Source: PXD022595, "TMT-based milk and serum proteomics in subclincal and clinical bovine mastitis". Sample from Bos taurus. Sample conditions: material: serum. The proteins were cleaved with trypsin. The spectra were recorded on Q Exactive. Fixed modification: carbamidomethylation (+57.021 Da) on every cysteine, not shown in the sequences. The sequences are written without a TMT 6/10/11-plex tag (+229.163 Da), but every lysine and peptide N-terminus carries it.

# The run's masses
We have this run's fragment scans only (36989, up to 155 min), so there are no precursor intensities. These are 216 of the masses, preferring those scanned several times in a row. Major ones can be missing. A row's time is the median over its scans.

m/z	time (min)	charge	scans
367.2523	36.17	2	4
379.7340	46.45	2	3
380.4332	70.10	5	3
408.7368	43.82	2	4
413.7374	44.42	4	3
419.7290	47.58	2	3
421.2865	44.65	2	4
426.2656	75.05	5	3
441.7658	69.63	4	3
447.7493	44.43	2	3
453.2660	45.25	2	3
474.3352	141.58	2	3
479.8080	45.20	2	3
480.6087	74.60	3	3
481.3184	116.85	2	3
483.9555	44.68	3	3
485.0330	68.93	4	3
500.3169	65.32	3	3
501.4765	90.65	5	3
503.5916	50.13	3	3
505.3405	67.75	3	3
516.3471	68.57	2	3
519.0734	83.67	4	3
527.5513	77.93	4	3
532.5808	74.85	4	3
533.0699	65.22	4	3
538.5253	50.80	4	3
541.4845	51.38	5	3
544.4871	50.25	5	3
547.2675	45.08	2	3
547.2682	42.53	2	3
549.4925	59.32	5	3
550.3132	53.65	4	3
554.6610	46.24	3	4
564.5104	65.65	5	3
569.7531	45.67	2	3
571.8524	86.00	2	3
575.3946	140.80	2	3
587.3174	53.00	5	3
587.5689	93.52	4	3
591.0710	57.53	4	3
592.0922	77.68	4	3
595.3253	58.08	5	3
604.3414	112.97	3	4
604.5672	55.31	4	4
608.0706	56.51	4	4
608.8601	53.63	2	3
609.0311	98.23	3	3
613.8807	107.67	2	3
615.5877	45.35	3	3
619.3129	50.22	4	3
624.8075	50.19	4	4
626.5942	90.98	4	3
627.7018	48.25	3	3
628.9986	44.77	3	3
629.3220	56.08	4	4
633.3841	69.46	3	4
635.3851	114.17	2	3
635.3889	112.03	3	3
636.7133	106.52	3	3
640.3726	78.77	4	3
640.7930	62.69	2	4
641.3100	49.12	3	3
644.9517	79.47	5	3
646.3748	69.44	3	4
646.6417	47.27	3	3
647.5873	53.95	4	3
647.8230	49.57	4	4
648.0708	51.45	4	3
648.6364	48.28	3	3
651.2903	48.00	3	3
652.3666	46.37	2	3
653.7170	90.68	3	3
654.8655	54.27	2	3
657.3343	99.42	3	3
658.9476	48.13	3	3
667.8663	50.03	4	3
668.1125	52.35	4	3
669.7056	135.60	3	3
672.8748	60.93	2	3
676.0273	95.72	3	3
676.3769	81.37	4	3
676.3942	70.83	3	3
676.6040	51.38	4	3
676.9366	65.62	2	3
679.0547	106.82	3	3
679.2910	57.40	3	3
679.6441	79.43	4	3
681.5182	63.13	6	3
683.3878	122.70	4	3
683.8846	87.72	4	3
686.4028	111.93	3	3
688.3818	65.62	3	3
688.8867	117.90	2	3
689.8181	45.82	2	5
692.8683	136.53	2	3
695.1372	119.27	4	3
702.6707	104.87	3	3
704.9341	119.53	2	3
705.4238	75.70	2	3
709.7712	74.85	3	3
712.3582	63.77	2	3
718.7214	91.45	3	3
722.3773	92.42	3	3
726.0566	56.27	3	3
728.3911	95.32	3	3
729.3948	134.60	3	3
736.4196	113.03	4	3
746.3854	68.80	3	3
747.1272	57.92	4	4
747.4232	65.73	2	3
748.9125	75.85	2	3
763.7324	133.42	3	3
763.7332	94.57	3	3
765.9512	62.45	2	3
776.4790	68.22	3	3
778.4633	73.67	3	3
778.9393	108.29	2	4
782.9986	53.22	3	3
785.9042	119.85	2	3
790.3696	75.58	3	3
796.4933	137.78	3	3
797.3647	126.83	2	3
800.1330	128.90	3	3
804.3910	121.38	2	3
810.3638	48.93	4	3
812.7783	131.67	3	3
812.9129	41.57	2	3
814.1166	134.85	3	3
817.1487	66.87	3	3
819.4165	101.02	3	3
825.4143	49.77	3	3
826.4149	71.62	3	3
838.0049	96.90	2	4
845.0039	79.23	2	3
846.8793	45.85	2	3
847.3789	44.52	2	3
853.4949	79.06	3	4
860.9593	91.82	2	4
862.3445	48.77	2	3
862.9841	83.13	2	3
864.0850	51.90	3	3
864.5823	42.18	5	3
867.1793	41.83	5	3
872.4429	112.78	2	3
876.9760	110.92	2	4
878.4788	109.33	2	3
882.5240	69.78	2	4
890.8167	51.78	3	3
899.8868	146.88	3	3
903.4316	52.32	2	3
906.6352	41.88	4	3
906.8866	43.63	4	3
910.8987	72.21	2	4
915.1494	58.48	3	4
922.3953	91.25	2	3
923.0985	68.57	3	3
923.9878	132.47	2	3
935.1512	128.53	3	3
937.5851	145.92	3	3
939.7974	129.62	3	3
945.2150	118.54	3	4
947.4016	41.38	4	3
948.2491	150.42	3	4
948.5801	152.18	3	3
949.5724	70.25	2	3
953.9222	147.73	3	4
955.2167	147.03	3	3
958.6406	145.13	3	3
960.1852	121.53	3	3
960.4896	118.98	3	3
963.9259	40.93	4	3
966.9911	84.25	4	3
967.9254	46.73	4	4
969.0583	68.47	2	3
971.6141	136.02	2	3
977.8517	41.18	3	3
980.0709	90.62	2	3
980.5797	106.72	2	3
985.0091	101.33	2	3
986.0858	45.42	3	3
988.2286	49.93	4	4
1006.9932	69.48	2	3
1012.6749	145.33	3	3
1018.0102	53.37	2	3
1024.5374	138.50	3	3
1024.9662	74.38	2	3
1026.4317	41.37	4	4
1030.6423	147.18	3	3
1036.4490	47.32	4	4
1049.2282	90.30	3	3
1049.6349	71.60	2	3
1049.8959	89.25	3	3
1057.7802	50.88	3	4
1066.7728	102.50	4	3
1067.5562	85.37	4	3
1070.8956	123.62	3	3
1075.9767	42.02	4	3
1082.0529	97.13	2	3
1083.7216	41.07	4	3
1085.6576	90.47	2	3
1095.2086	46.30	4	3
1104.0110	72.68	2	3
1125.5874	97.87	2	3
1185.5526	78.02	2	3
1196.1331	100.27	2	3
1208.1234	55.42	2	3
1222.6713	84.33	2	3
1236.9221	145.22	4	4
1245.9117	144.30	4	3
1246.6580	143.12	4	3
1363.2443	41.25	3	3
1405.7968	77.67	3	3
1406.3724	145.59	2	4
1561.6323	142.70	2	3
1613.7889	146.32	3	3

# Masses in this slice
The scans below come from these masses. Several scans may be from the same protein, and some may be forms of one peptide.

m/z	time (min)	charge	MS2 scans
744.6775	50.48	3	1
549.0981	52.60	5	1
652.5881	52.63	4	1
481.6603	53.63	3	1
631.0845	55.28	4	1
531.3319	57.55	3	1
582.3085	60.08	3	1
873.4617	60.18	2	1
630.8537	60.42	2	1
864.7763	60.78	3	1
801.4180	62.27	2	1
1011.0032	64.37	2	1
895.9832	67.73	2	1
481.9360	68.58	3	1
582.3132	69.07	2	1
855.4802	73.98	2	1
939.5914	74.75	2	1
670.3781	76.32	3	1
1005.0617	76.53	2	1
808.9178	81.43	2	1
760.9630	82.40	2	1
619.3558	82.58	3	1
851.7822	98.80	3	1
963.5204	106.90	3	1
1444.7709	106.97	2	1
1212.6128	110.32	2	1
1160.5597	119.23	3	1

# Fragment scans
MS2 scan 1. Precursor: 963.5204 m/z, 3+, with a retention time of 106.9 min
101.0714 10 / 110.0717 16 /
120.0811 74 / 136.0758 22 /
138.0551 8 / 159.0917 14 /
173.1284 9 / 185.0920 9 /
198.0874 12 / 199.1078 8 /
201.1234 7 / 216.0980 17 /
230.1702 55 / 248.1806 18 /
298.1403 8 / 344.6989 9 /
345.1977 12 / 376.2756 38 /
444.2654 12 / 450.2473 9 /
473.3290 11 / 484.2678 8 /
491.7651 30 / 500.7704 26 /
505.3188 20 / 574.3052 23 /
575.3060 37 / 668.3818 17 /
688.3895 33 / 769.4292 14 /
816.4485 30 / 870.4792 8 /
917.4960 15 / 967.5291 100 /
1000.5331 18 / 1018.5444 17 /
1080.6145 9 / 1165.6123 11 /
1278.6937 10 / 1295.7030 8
Top hit: DVMLQTTFLDSINTLPTTYEK (prob. 0.99)
Source protein: Complement component C9 (C9, Q3MHN2)
Labelled peaks: 101.07 [imm(Q)] | 120.08 [imm(F)] | 136.08 [imm(Y)] | 173.13 [int. SI-CO] | 198.09 [int. NT-H2O] | 199.11 [int. PT] | 201.12 [int. SI] | 216.10 [int. NT] | 230.17 [whole tag] | 345.20 [b(1)] | 376.28 [y(1)] | 444.27 [b(2)] | 484.27 [y(6)^2] | 505.32 [y(2)] | 575.31 [b(3)] | 668.38 [y(3)] | 688.39 [b(4)] | 769.43 [y(4)] | 816.45 [b(5)] | 870.48 [y(5)] | 917.50 [b(6)] | 967.53 [y(6)] | 1000.53 [b(7)-H2O] | 1018.54 [b(7)] | 1080.61 [y(7)] | 1165.61 [b(8)] | 1278.69 [b(9)] | 1295.70 [y(9)]

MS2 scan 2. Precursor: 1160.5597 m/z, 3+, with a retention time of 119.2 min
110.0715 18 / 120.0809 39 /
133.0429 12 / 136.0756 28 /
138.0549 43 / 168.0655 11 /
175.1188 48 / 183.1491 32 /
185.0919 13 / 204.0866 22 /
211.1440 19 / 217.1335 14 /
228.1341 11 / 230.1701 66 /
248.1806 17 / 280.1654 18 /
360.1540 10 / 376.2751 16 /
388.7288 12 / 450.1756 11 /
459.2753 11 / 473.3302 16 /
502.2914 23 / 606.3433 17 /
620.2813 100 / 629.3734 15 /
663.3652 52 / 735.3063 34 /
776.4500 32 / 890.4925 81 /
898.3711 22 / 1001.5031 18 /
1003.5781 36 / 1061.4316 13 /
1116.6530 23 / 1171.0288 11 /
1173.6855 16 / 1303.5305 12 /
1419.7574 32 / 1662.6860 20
Top hit: TAGFGINILGMDPLSTPFDNQYYN(+0.98)GLCDR (prob. 0.99)
Source protein: Complement component C9 (C9, Q3MHN2)
Labelled peaks: 120.08 [imm(F)] | 133.04 [imm(C(cam))] | 136.08 [imm(Y)] | 175.12 [y(1)] | 183.15 [int. PL-CO] | 211.14 [int. PL] | 228.13 [int. IN] | 230.17 [whole tag] | 360.15 [int. PFD] | 450.18 [y(3)] | 459.28 [b(3)] | 606.34 [b(4)] | 620.28 [y(5)] | 663.37 [b(5)] | 735.31 [y(6)] | 776.45 [b(6)] | 890.49 [b(7)] | 898.37 [y(7)] | 1003.58 [b(8)] | 1061.43 [y(8)] | 1116.65 [b(9)] | 1173.69 [b(10)] | 1303.53 [y(10)] | 1419.76 [b(12)] | 1662.69 [y(13)]

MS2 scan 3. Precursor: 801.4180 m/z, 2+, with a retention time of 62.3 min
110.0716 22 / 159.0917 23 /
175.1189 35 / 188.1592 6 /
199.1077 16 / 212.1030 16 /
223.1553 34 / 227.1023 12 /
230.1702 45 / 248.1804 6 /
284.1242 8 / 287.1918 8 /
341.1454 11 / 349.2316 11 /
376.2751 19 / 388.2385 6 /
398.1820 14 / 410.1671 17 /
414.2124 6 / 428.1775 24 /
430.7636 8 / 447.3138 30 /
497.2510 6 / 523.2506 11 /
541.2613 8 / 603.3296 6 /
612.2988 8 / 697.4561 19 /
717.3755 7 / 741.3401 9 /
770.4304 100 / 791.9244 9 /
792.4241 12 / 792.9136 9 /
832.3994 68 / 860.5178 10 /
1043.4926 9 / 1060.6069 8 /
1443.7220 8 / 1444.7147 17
Top hit: GTSQNDPNWVVR (prob. 0.99)
Source protein: Thrombospondin-1 (THBS1, Q28178)
Labelled peaks: 159.09 [imm(W)] | 175.12 [y(1)] | 212.10 [int. PN] | 230.17 [whole tag] | 287.19 [b(1)] | 388.24 [b(2)] | 398.18 [int. PNW] | 497.25 [int. PNWV] | 603.33 [b(4)] | 717.38 [b(5)] | 770.43 [y(6)] | 832.40 [b(6)] | 1043.49 [b(8)]

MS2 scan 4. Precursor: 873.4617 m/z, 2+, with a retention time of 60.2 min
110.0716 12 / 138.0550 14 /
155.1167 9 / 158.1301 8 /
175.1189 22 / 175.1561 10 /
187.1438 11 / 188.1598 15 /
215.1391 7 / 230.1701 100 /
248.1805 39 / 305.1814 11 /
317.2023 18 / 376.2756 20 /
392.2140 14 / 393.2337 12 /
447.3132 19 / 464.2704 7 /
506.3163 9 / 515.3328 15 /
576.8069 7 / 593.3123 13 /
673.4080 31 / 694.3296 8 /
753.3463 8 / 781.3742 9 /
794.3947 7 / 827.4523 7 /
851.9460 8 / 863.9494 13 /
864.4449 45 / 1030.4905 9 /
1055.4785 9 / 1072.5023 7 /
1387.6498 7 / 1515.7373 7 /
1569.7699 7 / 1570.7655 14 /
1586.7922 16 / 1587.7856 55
Top hit: SFECYRPEAK selected as M+1 (prob. 0.99)
Source protein: Complement factor I (CFI, A0A3Q1MIF4)
Labelled peaks: 230.17 [whole tag] | 317.20 [b(1)] | 376.28 [y(1)] | 447.31 [y(2)] | 464.27 [b(2)] | 576.81 [y(7)^2] | 593.31 [b(3)] | 673.41 [y(4)] | 753.35 [b(4)] | 863.95 [p-H2O^2] | 864.44 [p-NH3^2] | 1055.48 [b(6)-NH3] | 1072.50 [b(6)]

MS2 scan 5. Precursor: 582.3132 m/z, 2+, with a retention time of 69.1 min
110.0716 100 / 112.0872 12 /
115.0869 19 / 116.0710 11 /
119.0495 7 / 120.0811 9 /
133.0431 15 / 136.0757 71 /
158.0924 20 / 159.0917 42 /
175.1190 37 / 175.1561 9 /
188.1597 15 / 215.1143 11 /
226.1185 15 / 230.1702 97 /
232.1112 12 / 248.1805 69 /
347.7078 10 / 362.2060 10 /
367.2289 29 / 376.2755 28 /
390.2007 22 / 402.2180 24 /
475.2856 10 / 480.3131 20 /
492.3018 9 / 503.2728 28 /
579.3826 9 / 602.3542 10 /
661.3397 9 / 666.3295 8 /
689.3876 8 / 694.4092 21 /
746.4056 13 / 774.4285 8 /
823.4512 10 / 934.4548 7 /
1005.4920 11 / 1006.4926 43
Top hit: CIVSGWGR (prob. 0.99)
Source protein: Complement factor I (CFI, A0A3Q1MIF4)
Labelled peaks: 112.09 [imm(R-NH3)] | 133.04 [imm(C(cam))] | 158.09 [y(1)-NH3] | 159.09 [imm(W)] | 175.12 [y(1)] | 215.11 [y(2)-NH3] | 230.17 [whole tag] | 362.21 [a(1)] | 390.20 [b(1)] | 475.29 [a(2)] | 602.35 [b(3)] | 661.34 [y(6)] | 689.39 [b(4)] | 746.41 [b(5)] | 774.43 [y(7)]

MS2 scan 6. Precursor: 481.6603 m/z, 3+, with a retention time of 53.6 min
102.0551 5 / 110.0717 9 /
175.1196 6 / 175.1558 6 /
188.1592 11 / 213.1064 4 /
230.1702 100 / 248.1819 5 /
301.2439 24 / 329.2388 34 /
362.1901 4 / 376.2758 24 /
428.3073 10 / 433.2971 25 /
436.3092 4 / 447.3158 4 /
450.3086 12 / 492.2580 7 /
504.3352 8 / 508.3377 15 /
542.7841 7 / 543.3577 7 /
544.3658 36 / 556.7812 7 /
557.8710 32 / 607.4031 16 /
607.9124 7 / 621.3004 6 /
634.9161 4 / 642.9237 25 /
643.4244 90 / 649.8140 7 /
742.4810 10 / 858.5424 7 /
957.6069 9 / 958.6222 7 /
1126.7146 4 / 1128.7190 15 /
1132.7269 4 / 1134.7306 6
Top hit: VVGGKPAK (prob. 0.99)
Source protein: Complement factor I (CFI, A0A3Q1MIF4)
Labelled peaks: 230.17 [whole tag] | 301.24 [a(1)] | 329.24 [b(1)] | 376.28 [y(1)] | 428.31 [b(2)] | 447.32 [y(2)] | 450.31 [b(5)^2] | 508.34 [y(6)^2] | 544.37 [y(3)] | 557.87 [y(7)^2]

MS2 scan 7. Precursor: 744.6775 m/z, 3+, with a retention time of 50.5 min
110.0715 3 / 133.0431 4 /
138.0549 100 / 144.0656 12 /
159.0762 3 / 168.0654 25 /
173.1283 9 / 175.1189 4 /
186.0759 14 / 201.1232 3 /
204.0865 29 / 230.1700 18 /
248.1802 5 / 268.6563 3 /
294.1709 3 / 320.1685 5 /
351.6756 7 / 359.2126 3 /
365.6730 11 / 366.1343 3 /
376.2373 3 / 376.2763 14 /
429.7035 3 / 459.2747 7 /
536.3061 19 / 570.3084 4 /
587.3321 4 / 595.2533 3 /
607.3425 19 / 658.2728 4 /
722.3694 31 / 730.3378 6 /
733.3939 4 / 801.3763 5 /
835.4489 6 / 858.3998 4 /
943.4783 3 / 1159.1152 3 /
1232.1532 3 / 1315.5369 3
Top hit: EM(+15.99)QCAGTDDGSIDACK (prob. 0.90)
Source protein: Complement factor I (CFI, A0A3Q1MIF4)
Labelled peaks: 133.04 [imm(C(cam))] | 230.17 [whole tag] | 268.66 [y(2)^2] | 359.21 [b(1)] | 376.28 [y(1)] | 536.31 [y(2)] | 570.31 [b(3)-CH4SO] | 607.34 [y(3)] | 722.37 [y(4)] | 730.34 [b(4)-CH4SO] | 801.38 [b(5)-CH4SO] | 835.45 [y(5)] | 858.40 [b(6)-CH4SO]

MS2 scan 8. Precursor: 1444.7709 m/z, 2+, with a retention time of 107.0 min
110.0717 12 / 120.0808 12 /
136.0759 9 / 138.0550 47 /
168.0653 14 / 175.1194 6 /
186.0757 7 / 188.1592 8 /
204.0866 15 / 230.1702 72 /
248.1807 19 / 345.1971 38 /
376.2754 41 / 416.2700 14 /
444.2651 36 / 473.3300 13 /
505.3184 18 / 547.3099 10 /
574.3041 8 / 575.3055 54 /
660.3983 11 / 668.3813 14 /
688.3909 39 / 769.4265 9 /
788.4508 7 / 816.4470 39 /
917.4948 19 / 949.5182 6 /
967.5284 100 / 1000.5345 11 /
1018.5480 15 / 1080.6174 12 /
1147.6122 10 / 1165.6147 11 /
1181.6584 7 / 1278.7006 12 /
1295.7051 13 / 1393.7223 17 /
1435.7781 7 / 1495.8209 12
The same neutral mass as scan 1, at another charge and at about the same time. Recurring here: scan 1's b(9), y(1), y(2), y(3), y(4), y(6), y(7) and y(9).
Top hit: DVMLQTTFLDSINTLPTTYEK (prob. 0.99)
Source protein: Complement component C9 (C9, Q3MHN2)
Labelled peaks: 120.08 [imm(F)] | 136.08 [imm(Y)] | 230.17 [whole tag] | 345.20 [b(1)] | 376.28 [y(1)] | 416.27 [a(2)] | 444.27 [b(2)] | 505.32 [y(2)] | 547.31 [a(3)] | 575.31 [b(3)] | 660.40 [a(4)] | 668.38 [y(3)] | 688.39 [b(4)] | 769.43 [y(4)] | 788.45 [a(5)] | 816.45 [b(5)] | 917.49 [b(6)] | 949.52 [y(6)-H2O] | 967.53 [y(6)] | 1000.53 [b(7)-H2O] | 1018.55 [b(7)] | 1080.62 [y(7)] | 1165.61 [b(8)] | 1181.66 [y(8)] | 1278.70 [b(9)] | 1295.71 [y(9)] | 1393.72 [b(10)] | 1435.78 [p-H2O^2] | 1495.82 [y(11)]

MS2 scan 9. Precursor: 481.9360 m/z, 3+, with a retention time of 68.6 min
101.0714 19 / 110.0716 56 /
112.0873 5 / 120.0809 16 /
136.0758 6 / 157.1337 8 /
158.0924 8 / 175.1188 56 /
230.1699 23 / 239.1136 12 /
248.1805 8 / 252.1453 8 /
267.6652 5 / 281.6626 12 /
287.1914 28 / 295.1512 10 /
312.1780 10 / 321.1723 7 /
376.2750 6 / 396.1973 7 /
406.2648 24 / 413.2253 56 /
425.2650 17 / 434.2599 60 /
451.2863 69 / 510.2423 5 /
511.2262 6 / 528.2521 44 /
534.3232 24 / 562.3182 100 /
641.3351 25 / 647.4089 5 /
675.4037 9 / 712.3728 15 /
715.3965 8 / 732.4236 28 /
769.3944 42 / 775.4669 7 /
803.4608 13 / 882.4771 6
Top hit: GFQLGALDTHR (prob. 0.99)
Source protein: Complement factor I (CFI, A0A3Q1MIF4)
Labelled peaks: 101.07 [imm(Q)] | 110.07 [imm(H)] | 112.09 [imm(R-NH3)] | 120.08 [imm(F)] | 158.09 [y(1)-NH3] | 175.12 [y(1)] | 230.17 [whole tag] | 239.11 [int. TH] | 287.19 [b(1)] | 295.15 [y(2)-NH3] | 312.18 [y(2)] | 321.17 [y(5)^2] | 396.20 [y(3)-NH3] | 406.26 [a(2)] | 413.23 [y(3)] | 434.26 [b(2)] | 510.24 [y(4)-H2O] | 511.23 [y(4)-NH3] | 528.25 [y(4)] | 534.32 [a(3)] | 562.32 [b(3)] | 641.34 [y(5)] | 647.41 [a(4)] | 675.40 [b(4)] | 712.37 [y(6)] | 715.40 [b(5)-NH3] | 732.42 [b(5)] | 769.39 [y(7)] | 775.47 [a(6)] | 803.46 [b(6)] | 882.48 [y(8)]

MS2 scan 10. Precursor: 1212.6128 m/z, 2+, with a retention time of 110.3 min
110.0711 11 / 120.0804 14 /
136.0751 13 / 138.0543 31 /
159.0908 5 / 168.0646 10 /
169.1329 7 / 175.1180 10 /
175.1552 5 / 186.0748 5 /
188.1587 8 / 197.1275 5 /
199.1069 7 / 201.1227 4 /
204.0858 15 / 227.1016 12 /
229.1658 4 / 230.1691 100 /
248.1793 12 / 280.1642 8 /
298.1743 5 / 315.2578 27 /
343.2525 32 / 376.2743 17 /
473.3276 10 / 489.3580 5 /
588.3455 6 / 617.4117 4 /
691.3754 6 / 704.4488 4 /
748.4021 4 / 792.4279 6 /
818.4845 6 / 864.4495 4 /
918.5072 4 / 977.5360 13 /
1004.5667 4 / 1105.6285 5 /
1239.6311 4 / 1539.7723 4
Top hit: IPESGGDNSVFDIFELTGAAR (prob. 0.90)
Source protein: Thrombospondin-1 (THBS1, Q28178)
Labelled peaks: 120.08 [imm(F)] | 175.12 [y(1)] | 230.17 [whole tag] | 315.26 [a(1)] | 343.25 [b(1)] | 588.35 [y(6)] | 864.45 [y(8)] | 977.54 [y(9)] | 1239.63 [y(11)] | 1539.77 [y(14)]

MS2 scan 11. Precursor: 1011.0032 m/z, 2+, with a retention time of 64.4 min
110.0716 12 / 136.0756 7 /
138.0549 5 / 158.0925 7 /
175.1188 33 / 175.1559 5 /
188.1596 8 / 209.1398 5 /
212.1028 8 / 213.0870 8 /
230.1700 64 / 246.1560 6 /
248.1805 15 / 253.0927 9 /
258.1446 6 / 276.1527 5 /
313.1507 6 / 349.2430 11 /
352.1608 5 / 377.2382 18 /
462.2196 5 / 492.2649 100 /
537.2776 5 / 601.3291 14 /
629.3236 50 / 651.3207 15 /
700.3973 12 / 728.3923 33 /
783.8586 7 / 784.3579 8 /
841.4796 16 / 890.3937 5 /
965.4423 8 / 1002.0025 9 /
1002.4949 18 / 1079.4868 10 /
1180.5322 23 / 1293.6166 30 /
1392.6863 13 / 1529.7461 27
Top hit: FDHVITNANENYQAR (prob. 0.99)
Source protein: Complement C1q subcomponent subunit B (C1QB, Q2KIV9)
Labelled peaks: 110.07 [imm(H)] | 136.08 [imm(Y)] | 158.09 [y(1)-NH3] | 175.12 [y(1)] | 230.17 [whole tag] | 246.16 [y(2)] | 253.09 [int. DH] | 349.24 [a(1)] | 352.16 [int. DHV] | 377.24 [b(1)] | 492.26 [b(2)] | 537.28 [y(4)] | 601.33 [a(3)] | 629.32 [b(3)] | 651.32 [y(5)] | 700.40 [a(4)] | 728.39 [b(4)] | 841.48 [b(5)] | 965.44 [y(8)] | 1002.00 [p-H2O^2] | 1002.49 [p-NH3^2] | 1079.49 [y(9)] | 1180.53 [y(10)] | 1293.62 [y(11)] | 1392.69 [y(12)] | 1529.75 [y(13)]

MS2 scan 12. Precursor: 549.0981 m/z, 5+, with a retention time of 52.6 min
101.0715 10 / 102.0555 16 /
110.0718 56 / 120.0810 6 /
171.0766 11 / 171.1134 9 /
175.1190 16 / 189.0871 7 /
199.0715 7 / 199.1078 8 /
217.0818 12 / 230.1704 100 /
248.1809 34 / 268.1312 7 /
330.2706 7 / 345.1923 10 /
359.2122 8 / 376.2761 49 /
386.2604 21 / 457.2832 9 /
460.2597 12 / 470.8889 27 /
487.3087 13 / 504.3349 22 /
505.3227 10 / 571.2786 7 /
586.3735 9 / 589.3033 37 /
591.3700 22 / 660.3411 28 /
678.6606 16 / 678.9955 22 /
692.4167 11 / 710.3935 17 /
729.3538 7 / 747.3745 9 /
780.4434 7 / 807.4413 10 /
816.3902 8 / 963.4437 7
Top hit: ETEASSEVKPTSTQDTSQK selected as M+1 (prob. 0.98)
Source protein: Complement factor I (CFI, A0A3Q1MIF4)
Labelled peaks: 101.07 [imm(Q)] | 102.06 [imm(E)] | 230.17 [whole tag] | 359.21 [b(1)] | 376.28 [y(1)] | 460.26 [b(2)] | 487.31 [y(2)-NH3] | 504.33 [y(2)] | 586.37 [int. EVK] | 589.30 [b(3)] | 591.37 [y(3)] | 660.34 [b(4)] | 692.42 [y(4)] | 710.39 [b(9)^2] | 729.35 [b(5)-H2O] | 747.37 [b(5)] | 807.44 [y(5)] | 816.39 [b(6)-H2O] | 963.44 [b(7)]

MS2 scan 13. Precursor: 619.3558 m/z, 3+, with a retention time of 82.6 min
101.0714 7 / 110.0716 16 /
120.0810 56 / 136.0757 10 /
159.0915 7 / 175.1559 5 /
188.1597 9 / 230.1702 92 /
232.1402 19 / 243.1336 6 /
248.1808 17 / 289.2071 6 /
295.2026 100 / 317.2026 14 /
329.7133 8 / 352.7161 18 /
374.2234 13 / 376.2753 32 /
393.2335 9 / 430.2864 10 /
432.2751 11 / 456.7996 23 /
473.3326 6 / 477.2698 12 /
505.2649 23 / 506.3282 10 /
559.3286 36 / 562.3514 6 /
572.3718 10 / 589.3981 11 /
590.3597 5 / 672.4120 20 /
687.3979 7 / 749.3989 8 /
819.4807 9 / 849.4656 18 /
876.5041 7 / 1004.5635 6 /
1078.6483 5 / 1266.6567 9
Top hit: SIEIFGQFN(+0.98)GRK selected as M+1 (prob. 0.90)
Source protein: Complement component C9 (C9, Q3MHN2)
Labelled peaks: 101.07 [imm(Q)] | 120.08 [imm(F)] | 230.17 [whole tag] | 243.13 [int. IE] | 289.21 [a(1)] | 295.20 [y(3)^2] | 317.20 [b(1)] | 352.72 [y(4)^2] | 376.28 [y(1)] | 430.29 [b(2)] | 559.33 [b(3)] | 572.37 [y(3)-NH3] | 589.40 [y(3)] | 672.41 [b(4)] | 687.40 [y(4)-NH3] | 819.48 [b(5)] | 876.50 [b(6)] | 1004.56 [b(7)] | 1266.66 [b(9)]

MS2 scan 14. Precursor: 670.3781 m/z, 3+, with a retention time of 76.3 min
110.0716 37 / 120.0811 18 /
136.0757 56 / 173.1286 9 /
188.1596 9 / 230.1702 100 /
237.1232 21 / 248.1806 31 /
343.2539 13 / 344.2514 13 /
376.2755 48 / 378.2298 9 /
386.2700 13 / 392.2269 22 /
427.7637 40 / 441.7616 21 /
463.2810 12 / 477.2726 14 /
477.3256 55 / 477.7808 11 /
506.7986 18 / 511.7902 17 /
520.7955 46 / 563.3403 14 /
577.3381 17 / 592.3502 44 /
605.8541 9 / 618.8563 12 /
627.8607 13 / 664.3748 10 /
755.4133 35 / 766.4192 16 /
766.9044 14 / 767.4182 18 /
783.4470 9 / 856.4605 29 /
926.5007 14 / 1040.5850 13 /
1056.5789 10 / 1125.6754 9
Top hit: RPWNVASLTYDTK (prob. 0.99)
Source protein: Complement component C9 (C9, Q3MHN2)
Labelled peaks: 136.08 [imm(Y)] | 230.17 [whole tag] | 376.28 [y(1)] | 386.27 [b(1)] | 392.23 [b(4)^2] | 441.76 [b(5)^2] | 477.33 [y(2)] | 511.79 [b(7)-H2O^2] | 520.80 [b(7)^2] | 577.34 [b(8)^2] | 592.35 [y(3)] | 618.86 [b(9)-H2O^2] | 627.86 [b(9)^2] | 664.37 [p-H2O^3] | 755.41 [y(4)] | 766.42 [b(4)-NH3] | 766.90 [b(11)^2] | 783.45 [b(4)] | 856.46 [y(5)] | 1040.59 [b(7)] | 1056.58 [y(7)]

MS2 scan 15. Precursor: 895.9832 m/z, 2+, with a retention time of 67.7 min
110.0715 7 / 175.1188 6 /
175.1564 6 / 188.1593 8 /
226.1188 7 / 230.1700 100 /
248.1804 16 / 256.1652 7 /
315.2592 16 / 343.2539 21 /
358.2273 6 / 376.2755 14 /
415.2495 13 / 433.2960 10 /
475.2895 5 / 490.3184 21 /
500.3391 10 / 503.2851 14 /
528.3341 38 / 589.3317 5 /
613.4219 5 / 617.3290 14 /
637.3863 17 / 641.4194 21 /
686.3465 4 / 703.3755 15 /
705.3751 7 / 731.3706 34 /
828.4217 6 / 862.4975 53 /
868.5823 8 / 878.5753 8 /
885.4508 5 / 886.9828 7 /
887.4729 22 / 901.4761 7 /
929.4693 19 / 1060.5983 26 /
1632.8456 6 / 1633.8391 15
Top hit: LCNNPTPQFGGK (prob. 0.99)
Source protein: a variant or close relative of Thrombospondin-1 (THBS1, Q28178)
Labelled peaks: 226.12 [int. PQ] | 230.17 [whole tag] | 315.26 [a(1)] | 343.25 [b(1)] | 376.28 [y(1)] | 433.30 [y(2)] | 475.29 [a(2)] | 490.32 [y(3)] | 503.29 [b(2)] | 589.33 [a(3)] | 617.33 [b(3)] | 637.39 [y(4)] | 703.38 [a(4)] | 731.37 [b(4)] | 828.42 [b(5)] | 862.50 [y(6)] | 886.98 [p-H2O^2] | 887.47 [p-NH3^2] | 901.48 [a(6)] | 929.47 [b(6)] | 1060.60 [y(8)]

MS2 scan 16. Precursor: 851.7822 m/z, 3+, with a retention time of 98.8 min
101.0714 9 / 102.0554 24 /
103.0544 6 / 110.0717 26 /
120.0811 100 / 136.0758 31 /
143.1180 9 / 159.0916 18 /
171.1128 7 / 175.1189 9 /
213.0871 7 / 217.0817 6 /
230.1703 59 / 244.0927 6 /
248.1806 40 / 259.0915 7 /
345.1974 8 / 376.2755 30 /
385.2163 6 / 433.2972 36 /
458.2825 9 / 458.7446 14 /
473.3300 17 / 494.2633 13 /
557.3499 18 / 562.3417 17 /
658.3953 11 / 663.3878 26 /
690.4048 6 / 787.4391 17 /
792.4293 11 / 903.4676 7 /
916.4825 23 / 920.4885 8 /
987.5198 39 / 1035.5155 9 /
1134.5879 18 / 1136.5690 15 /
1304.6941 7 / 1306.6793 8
Top hit: DLVTEEAFLGITDQETEGK (prob. 0.99)
Source protein: Mannose-binding protein C (MBL, O02659)
Labelled peaks: 101.07 [imm(Q)] | 102.06 [imm(E)] | 120.08 [imm(F)] | 143.12 [int. LG-CO] | 171.11 [int. LG] | 217.08 [int. TD] | 230.17 [whole tag] | 244.09 [int. DQ] | 259.09 [int. EE] | 345.20 [b(1)] | 376.28 [y(1)] | 433.30 [y(2)] | 458.28 [b(2)] | 557.35 [b(3)] | 562.34 [y(3)] | 658.40 [b(4)] | 663.39 [y(4)] | 787.44 [b(5)] | 792.43 [y(5)] | 903.47 [y(6)-NH3] | 916.48 [b(6)] | 920.49 [y(6)] | 987.52 [b(7)] | 1035.52 [y(7)] | 1134.59 [b(8)] | 1136.57 [y(8)] | 1304.69 [b(10)] | 1306.68 [y(10)]

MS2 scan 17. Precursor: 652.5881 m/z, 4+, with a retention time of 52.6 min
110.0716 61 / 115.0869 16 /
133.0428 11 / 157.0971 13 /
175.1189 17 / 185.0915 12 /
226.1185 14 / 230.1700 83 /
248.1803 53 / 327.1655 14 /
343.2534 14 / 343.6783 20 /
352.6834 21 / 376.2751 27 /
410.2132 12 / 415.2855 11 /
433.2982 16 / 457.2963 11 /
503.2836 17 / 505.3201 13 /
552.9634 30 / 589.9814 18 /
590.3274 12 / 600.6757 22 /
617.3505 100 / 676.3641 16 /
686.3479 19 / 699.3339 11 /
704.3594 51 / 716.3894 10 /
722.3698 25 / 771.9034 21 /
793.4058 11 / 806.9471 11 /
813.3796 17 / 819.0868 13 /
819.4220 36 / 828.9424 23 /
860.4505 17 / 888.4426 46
Top hit: LCNSPSPQM(+15.99)NGKPCEGK (prob. 0.99)
Source protein: Thrombospondin-1 (THBS1, Q28178)
Labelled peaks: 133.04 [imm(C(cam))] | 157.10 [int. SP-CO] | 185.09 [int. SP] | 226.12 [int. PQ] | 230.17 [whole tag] | 343.25 [b(1)] | 352.68 [y(4)-H2O^2] | 376.28 [y(1)] | 410.21 [y(5)^2] | 415.29 [y(2)-H2O] | 433.30 [y(2)] | 503.28 [b(2)] | 617.35 [y(7)^2] | 676.36 [a(4)] | 686.35 [b(4)-H2O] | 704.36 [b(4)] | 722.37 [y(4)] | 819.42 [y(5)] | 860.45 [y(11)^2] | 888.44 [b(6)]

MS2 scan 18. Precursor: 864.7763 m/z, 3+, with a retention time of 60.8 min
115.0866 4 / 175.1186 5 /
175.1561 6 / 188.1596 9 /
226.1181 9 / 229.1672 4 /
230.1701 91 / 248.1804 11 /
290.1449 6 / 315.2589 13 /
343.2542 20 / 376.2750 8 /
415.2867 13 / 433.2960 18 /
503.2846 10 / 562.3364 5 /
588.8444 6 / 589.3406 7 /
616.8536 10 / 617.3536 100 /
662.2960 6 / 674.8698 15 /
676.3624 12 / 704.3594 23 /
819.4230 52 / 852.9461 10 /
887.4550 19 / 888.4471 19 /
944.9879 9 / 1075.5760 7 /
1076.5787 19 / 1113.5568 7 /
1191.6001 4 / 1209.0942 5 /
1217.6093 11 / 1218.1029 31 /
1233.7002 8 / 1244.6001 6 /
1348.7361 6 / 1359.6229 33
Against scan 17, the neutral mass is about 15.02 Da lighter. Shared peaks include scan 17's b(1), b(2), b(4), b(6), y(1), y(2), y(5) and y(7)^2. Moved by the same mass, divided by the ion's charge: scan 17's y(11)^2 to 852.95.
Top hit: LCNSPSPQMN(+0.98)GKPCEGK (prob. 0.99)
Source protein: Thrombospondin-1 (THBS1, Q28178)
Labelled peaks: 226.12 [int. PQ] | 230.17 [whole tag] | 315.26 [a(1)] | 343.25 [b(1)] | 376.28 [y(1)] | 415.29 [y(2)-H2O] | 433.30 [y(2)] | 503.28 [b(2)] | 562.34 [y(3)] | 588.84 [y(6)^2] | 589.34 [y(6)^2 iso1] | 617.35 [y(7)^2] | 674.87 [y(8)^2] | 676.36 [a(4)] | 704.36 [b(4)] | 819.42 [y(5)] | 852.95 [y(11)^2] | 887.46 [b(12)^2] | 888.45 [b(6)] | 944.99 [y(13)^2] | 1113.56 [b(8)] | 1233.70 [y(7)] | 1244.60 [b(9)] | 1348.74 [y(8)] | 1359.62 [b(10)]

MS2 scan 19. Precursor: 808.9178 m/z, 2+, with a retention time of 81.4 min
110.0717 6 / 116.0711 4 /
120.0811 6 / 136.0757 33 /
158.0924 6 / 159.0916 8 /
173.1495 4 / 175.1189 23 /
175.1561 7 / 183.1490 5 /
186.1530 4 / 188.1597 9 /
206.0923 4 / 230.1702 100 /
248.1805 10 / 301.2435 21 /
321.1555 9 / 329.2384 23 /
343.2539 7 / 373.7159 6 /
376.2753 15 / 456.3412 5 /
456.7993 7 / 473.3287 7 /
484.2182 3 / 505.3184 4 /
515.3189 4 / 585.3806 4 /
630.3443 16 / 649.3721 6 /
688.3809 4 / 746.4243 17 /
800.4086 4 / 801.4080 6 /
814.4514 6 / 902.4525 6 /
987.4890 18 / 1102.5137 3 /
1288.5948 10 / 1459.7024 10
Top hit: VWDGNTLTYYR (prob. 0.99)
Source protein: Complement component C9 (C9, Q3MHN2)
Labelled peaks: 136.08 [imm(Y)] | 158.09 [y(1)-NH3] | 159.09 [imm(W)] | 175.12 [y(1)] | 230.17 [whole tag] | 301.24 [a(1)] | 321.16 [y(2)-NH3] | 329.24 [b(1)] | 484.22 [y(3)-NH3] | 515.32 [b(2)] | 630.34 [b(3)] | 800.41 [p-NH3^2] | 801.41 [b(5)] | 902.45 [b(6)] | 987.49 [y(8)] | 1102.51 [y(9)] | 1288.59 [y(10)]

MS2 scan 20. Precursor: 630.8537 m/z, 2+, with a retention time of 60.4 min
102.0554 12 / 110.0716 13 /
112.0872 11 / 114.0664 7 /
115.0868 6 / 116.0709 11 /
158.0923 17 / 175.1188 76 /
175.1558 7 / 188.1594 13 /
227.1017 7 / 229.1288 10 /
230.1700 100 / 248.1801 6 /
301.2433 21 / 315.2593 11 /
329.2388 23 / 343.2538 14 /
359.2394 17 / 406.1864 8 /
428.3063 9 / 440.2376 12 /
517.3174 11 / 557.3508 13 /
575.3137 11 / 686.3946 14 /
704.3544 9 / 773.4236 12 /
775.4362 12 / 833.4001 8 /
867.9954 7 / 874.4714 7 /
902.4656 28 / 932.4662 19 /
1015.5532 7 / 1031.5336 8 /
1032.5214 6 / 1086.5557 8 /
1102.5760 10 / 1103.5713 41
Top hit: VVEESELAR (prob. 0.99)
Source protein: Complement component C9 (C9, Q3MHN2)
Labelled peaks: 102.06 [imm(E)] | 112.09 [imm(R-NH3)] | 158.09 [y(1)-NH3] | 175.12 [y(1)] | 229.13 [y(2)-NH3] | 230.17 [whole tag] | 301.24 [a(1)] | 329.24 [b(1)] | 359.24 [y(3)] | 428.31 [b(2)] | 557.35 [b(3)] | 575.31 [y(5)] | 686.39 [b(4)] | 704.35 [y(6)] | 773.42 [b(5)] | 833.40 [y(7)] | 874.47 [a(6)] | 902.47 [b(6)] | 932.47 [y(8)] | 1015.55 [b(7)]

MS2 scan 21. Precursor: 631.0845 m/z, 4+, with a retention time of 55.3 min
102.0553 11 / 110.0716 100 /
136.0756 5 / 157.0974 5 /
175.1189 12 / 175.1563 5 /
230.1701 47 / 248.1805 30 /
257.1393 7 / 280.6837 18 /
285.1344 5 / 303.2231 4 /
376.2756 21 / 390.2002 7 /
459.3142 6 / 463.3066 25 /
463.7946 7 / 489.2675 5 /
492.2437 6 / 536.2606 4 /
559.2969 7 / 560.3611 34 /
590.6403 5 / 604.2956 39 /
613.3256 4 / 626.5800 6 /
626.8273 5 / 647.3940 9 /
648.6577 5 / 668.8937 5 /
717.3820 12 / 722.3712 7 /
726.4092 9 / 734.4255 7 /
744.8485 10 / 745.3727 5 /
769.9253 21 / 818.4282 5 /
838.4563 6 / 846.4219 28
Top hit: CVDLEHSDKGSTSSPSK (prob. 0.99)
Source protein: Complement component C9 (C9, Q3MHN2)
Labelled peaks: 102.06 [imm(E)] | 110.07 [imm(H)] | 230.17 [whole tag] | 280.68 [y(3)^2] | 376.28 [y(1)] | 390.20 [b(1)] | 463.31 [y(2)] | 489.27 [b(2)] | 492.24 [b(6)^2] | 560.36 [y(3)] | 604.30 [b(3)] | 626.58 [p-H2O^4] | 626.83 [p-NH3^4] | 647.39 [y(4)] | 668.89 [y(9)^2] | 717.38 [b(4)] | 726.41 [y(10)^2] | 734.43 [y(5)] | 769.93 [y(11)^2] | 818.43 [a(5)] | 838.46 [y(12)^2] | 846.42 [b(5)]

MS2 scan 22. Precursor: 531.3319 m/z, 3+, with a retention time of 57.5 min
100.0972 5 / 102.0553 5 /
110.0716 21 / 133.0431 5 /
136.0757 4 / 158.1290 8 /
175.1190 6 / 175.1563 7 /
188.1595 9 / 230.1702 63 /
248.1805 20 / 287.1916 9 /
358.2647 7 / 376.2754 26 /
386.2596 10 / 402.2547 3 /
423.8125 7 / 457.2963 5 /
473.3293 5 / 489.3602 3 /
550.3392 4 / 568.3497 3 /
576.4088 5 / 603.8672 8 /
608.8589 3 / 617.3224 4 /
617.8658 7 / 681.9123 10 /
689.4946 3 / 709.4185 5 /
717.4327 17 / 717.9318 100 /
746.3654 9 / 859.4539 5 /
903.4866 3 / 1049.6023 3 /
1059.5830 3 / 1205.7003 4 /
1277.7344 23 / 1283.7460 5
Top hit: GVACEIKK (prob. 0.99)
Source protein: Complement component C9 (C9, Q3MHN2)
Labelled peaks: 102.06 [imm(E)] | 133.04 [imm(C(cam))] | 230.17 [whole tag] | 287.19 [b(1)] | 358.26 [a(2)] | 376.28 [y(1)] | 386.26 [b(2)] | 423.81 [y(3)^2] | 457.30 [b(3)] | 568.35 [y(5)^2] | 603.87 [y(6)^2] | 608.86 [b(7)^2] | 617.32 [b(4)] | 746.37 [b(5)] | 859.45 [b(6)]

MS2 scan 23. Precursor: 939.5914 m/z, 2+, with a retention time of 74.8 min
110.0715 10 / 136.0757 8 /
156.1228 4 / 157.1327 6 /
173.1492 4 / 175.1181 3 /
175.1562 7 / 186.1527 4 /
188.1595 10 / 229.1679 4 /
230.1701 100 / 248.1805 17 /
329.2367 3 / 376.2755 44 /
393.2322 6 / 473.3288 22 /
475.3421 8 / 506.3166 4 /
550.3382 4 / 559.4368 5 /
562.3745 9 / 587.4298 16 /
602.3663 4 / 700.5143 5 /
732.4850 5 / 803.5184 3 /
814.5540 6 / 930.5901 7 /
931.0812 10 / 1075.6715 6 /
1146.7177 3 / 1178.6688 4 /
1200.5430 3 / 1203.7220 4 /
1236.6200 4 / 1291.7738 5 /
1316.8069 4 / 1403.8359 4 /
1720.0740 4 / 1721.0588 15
Top hit: KLNFNAGLSVK (prob. 0.99)
Source protein: Complement component C9 (C9, Q3MHN2)
Labelled peaks: 230.17 [whole tag] | 376.28 [y(1)] | 475.34 [y(2)] | 559.44 [a(1)] | 562.37 [y(3)] | 587.43 [b(1)] | 602.37 [b(7)^2] | 700.51 [b(2)] | 732.49 [y(5)] | 803.52 [y(6)] | 814.55 [b(3)] | 930.59 [p-H2O^2] | 931.08 [p-NH3^2] | 1075.67 [b(5)] | 1146.72 [b(6)] | 1178.67 [y(9)] | 1203.72 [b(7)] | 1291.77 [y(10)] | 1316.81 [b(8)] | 1403.84 [b(9)]

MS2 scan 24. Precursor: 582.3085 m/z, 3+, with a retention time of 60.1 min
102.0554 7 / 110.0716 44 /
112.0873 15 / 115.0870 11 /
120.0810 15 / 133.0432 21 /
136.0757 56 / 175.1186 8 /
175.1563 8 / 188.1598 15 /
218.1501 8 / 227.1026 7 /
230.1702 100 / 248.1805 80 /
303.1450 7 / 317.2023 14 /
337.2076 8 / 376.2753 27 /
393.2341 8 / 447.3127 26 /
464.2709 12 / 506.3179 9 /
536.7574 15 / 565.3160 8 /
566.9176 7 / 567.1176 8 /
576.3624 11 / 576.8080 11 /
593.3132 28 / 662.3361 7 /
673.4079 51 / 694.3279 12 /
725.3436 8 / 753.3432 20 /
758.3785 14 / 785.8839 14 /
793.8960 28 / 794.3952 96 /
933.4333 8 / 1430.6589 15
Top hit: SFECYRPEAK (prob. 0.99)
Source protein: Complement factor I (CFI, A0A3Q1MIF4)
Labelled peaks: 102.06 [imm(E)] | 112.09 [imm(R-NH3)] | 120.08 [imm(F)] | 133.04 [imm(C(cam))] | 136.08 [imm(Y)] | 230.17 [whole tag] | 317.20 [b(1)] | 337.21 [y(4)^2] | 376.28 [y(1)] | 447.31 [y(2)] | 464.27 [b(2)] | 536.76 [b(6)^2] | 565.32 [a(3)] | 576.81 [y(7)^2] | 593.31 [b(3)] | 673.41 [y(4)] | 725.34 [a(4)] | 753.34 [b(4)]

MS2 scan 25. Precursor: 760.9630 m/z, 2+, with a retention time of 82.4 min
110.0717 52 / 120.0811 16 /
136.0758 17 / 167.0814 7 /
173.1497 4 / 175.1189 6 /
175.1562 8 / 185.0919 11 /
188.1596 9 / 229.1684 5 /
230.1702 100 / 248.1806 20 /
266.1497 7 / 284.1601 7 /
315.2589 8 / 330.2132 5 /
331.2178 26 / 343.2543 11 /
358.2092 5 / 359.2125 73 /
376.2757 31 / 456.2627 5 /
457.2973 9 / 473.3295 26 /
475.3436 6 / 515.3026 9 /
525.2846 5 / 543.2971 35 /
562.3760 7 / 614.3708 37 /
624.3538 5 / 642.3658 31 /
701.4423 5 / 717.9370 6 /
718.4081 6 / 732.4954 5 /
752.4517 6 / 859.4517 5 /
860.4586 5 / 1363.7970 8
Relative to scan 23, the neutral mass is about 357.26 Da lighter. The peaks in common include that scan's y(1), y(2) and y(3). Shifted by that mass: scan 23's b(2) to 343.25 (b(1) here), b(3) to 457.30 (b(2) here), b(5) to 718.41 (b(4) here).
Top hit: LNFNAGLSVK (prob. 0.99)
Source protein: Complement component C9 (C9, Q3MHN2)
Labelled peaks: 120.08 [imm(F)] | 230.17 [whole tag] | 315.26 [a(1)] | 343.25 [b(1)] | 376.28 [y(1)] | 457.30 [b(2)] | 475.34 [y(2)] | 562.38 [y(3)] | 718.41 [b(4)] | 752.45 [p-NH3^2]

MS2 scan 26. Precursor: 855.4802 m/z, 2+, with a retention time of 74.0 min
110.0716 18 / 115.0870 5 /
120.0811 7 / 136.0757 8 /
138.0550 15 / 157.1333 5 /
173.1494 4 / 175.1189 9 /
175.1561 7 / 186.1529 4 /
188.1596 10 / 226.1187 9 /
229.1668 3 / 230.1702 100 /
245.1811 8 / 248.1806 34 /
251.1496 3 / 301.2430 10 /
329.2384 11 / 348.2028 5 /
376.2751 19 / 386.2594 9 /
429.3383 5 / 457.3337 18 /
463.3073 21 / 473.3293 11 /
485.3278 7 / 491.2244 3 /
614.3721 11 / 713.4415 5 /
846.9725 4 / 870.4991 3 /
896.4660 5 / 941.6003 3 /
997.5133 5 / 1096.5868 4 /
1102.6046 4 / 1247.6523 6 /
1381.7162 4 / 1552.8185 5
Top hit: VGVEVTGNFDSK (prob. 0.99)
Source protein: Complement component C9 (C9, Q3MHN2)
Labelled peaks: 120.08 [imm(F)] | 230.17 [whole tag] | 301.24 [a(1)] | 329.24 [b(1)] | 376.28 [y(1)] | 386.26 [b(2)] | 457.33 [a(3)] | 463.31 [y(2)] | 485.33 [b(3)] | 614.37 [b(4)] | 713.44 [b(5)] | 896.47 [y(6)] | 997.51 [y(7)] | 1096.59 [y(8)] | 1247.65 [b(10)] | 1381.72 [y(11)]

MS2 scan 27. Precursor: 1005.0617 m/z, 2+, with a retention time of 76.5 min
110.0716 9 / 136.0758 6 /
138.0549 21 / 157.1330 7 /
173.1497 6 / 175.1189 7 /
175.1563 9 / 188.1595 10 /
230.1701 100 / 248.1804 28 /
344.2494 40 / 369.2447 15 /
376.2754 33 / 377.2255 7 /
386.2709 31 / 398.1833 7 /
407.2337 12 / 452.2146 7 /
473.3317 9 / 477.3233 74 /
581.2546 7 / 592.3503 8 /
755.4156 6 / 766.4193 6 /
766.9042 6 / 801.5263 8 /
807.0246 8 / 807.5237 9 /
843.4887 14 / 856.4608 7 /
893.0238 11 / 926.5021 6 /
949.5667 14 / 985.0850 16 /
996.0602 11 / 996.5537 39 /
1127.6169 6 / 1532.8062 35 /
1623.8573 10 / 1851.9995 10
Same neutral mass as scan 14, at another charge and at about the same time. Shared peaks include scan 14's b(1), b(11)^2, y(1), y(2), y(3), y(4) and y(5).
Top hit: RPWNVASLTYDTK (prob. 0.99)
Source protein: Complement component C9 (C9, Q3MHN2)
Labelled peaks: 136.08 [imm(Y)] | 230.17 [whole tag] | 376.28 [y(1)] | 386.27 [b(1)] | 398.18 [int. PWN] | 477.32 [y(2)] | 592.35 [y(3)] | 755.42 [y(4)] | 766.42 [b(4)-NH3] | 766.90 [b(11)^2] | 856.46 [y(5)] | 996.06 [p-H2O^2] | 996.55 [p-NH3^2] | 1127.62 [y(8)] | 1532.81 [b(11)] | 1623.86 [y(12)]

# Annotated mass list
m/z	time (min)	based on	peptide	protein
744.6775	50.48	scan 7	EM(+15.99)QCAGTDDGSIDACK	CFI
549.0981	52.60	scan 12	ETEASSEVKPTSTQDTSQK selected as M+1	CFI
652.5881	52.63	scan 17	LCNSPSPQM(+15.99)NGKPCEGK	THBS1
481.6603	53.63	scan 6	VVGGKPAK	CFI
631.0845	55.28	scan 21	CVDLEHSDKGSTSSPSK	C9
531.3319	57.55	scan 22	GVACEIKK	C9
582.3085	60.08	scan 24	SFECYRPEAK	CFI
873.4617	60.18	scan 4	SFECYRPEAK selected as M+1	CFI
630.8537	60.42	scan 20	VVEESELAR	C9
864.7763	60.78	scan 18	LCNSPSPQMN(+0.98)GKPCEGK	THBS1
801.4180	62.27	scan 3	GTSQNDPNWVVR	THBS1
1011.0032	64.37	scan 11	FDHVITNANENYQAR	C1QB
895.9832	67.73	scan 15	LCNNPTPQFGGK	a variant or close relative of THBS1
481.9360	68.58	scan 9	GFQLGALDTHR	CFI
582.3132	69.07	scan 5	CIVSGWGR	CFI
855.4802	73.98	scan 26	VGVEVTGNFDSK	C9
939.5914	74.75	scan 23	KLNFNAGLSVK	C9
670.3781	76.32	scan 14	RPWNVASLTYDTK	C9
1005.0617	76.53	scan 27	RPWNVASLTYDTK	C9
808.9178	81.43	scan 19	VWDGNTLTYYR	C9
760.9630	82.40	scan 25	LNFNAGLSVK	C9
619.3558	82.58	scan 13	SIEIFGQFN(+0.98)GRK selected as M+1	C9
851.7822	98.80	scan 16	DLVTEEAFLGITDQETEGK	MBL
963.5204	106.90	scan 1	DVMLQTTFLDSINTLPTTYEK	C9
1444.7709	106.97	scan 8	DVMLQTTFLDSINTLPTTYEK	C9
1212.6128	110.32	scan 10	IPESGGDNSVFDIFELTGAAR	THBS1
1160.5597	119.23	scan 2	TAGFGINILGMDPLSTPFDNQYYN(+0.98)GLCDR	C9

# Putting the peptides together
- Scans 1, 2, 8, 13, 14, 19, 20, 21, 22, 23, 25, 26 and 27: 11 peptides of Complement component C9 (C9, Q3MHN2). These scans cover residues 64-75, 144-205, 230-240, 252-268, 317-337, 396-407 and 541-548 of its 548 residues.
- Scans 3, 10, 15, 17 and 18: 4 peptides of Thrombospondin-1 (THBS1, Q28178) or of its close relatives.
- Scans 4, 5, 6, 7, 9, 12 and 24: 6 peptides of Complement factor I (CFI, A0A3Q1MIF4). These scans cover residues 47-65, 129-138, 197-207, 376-383, 502-509 and 542-557 of its 618 residues.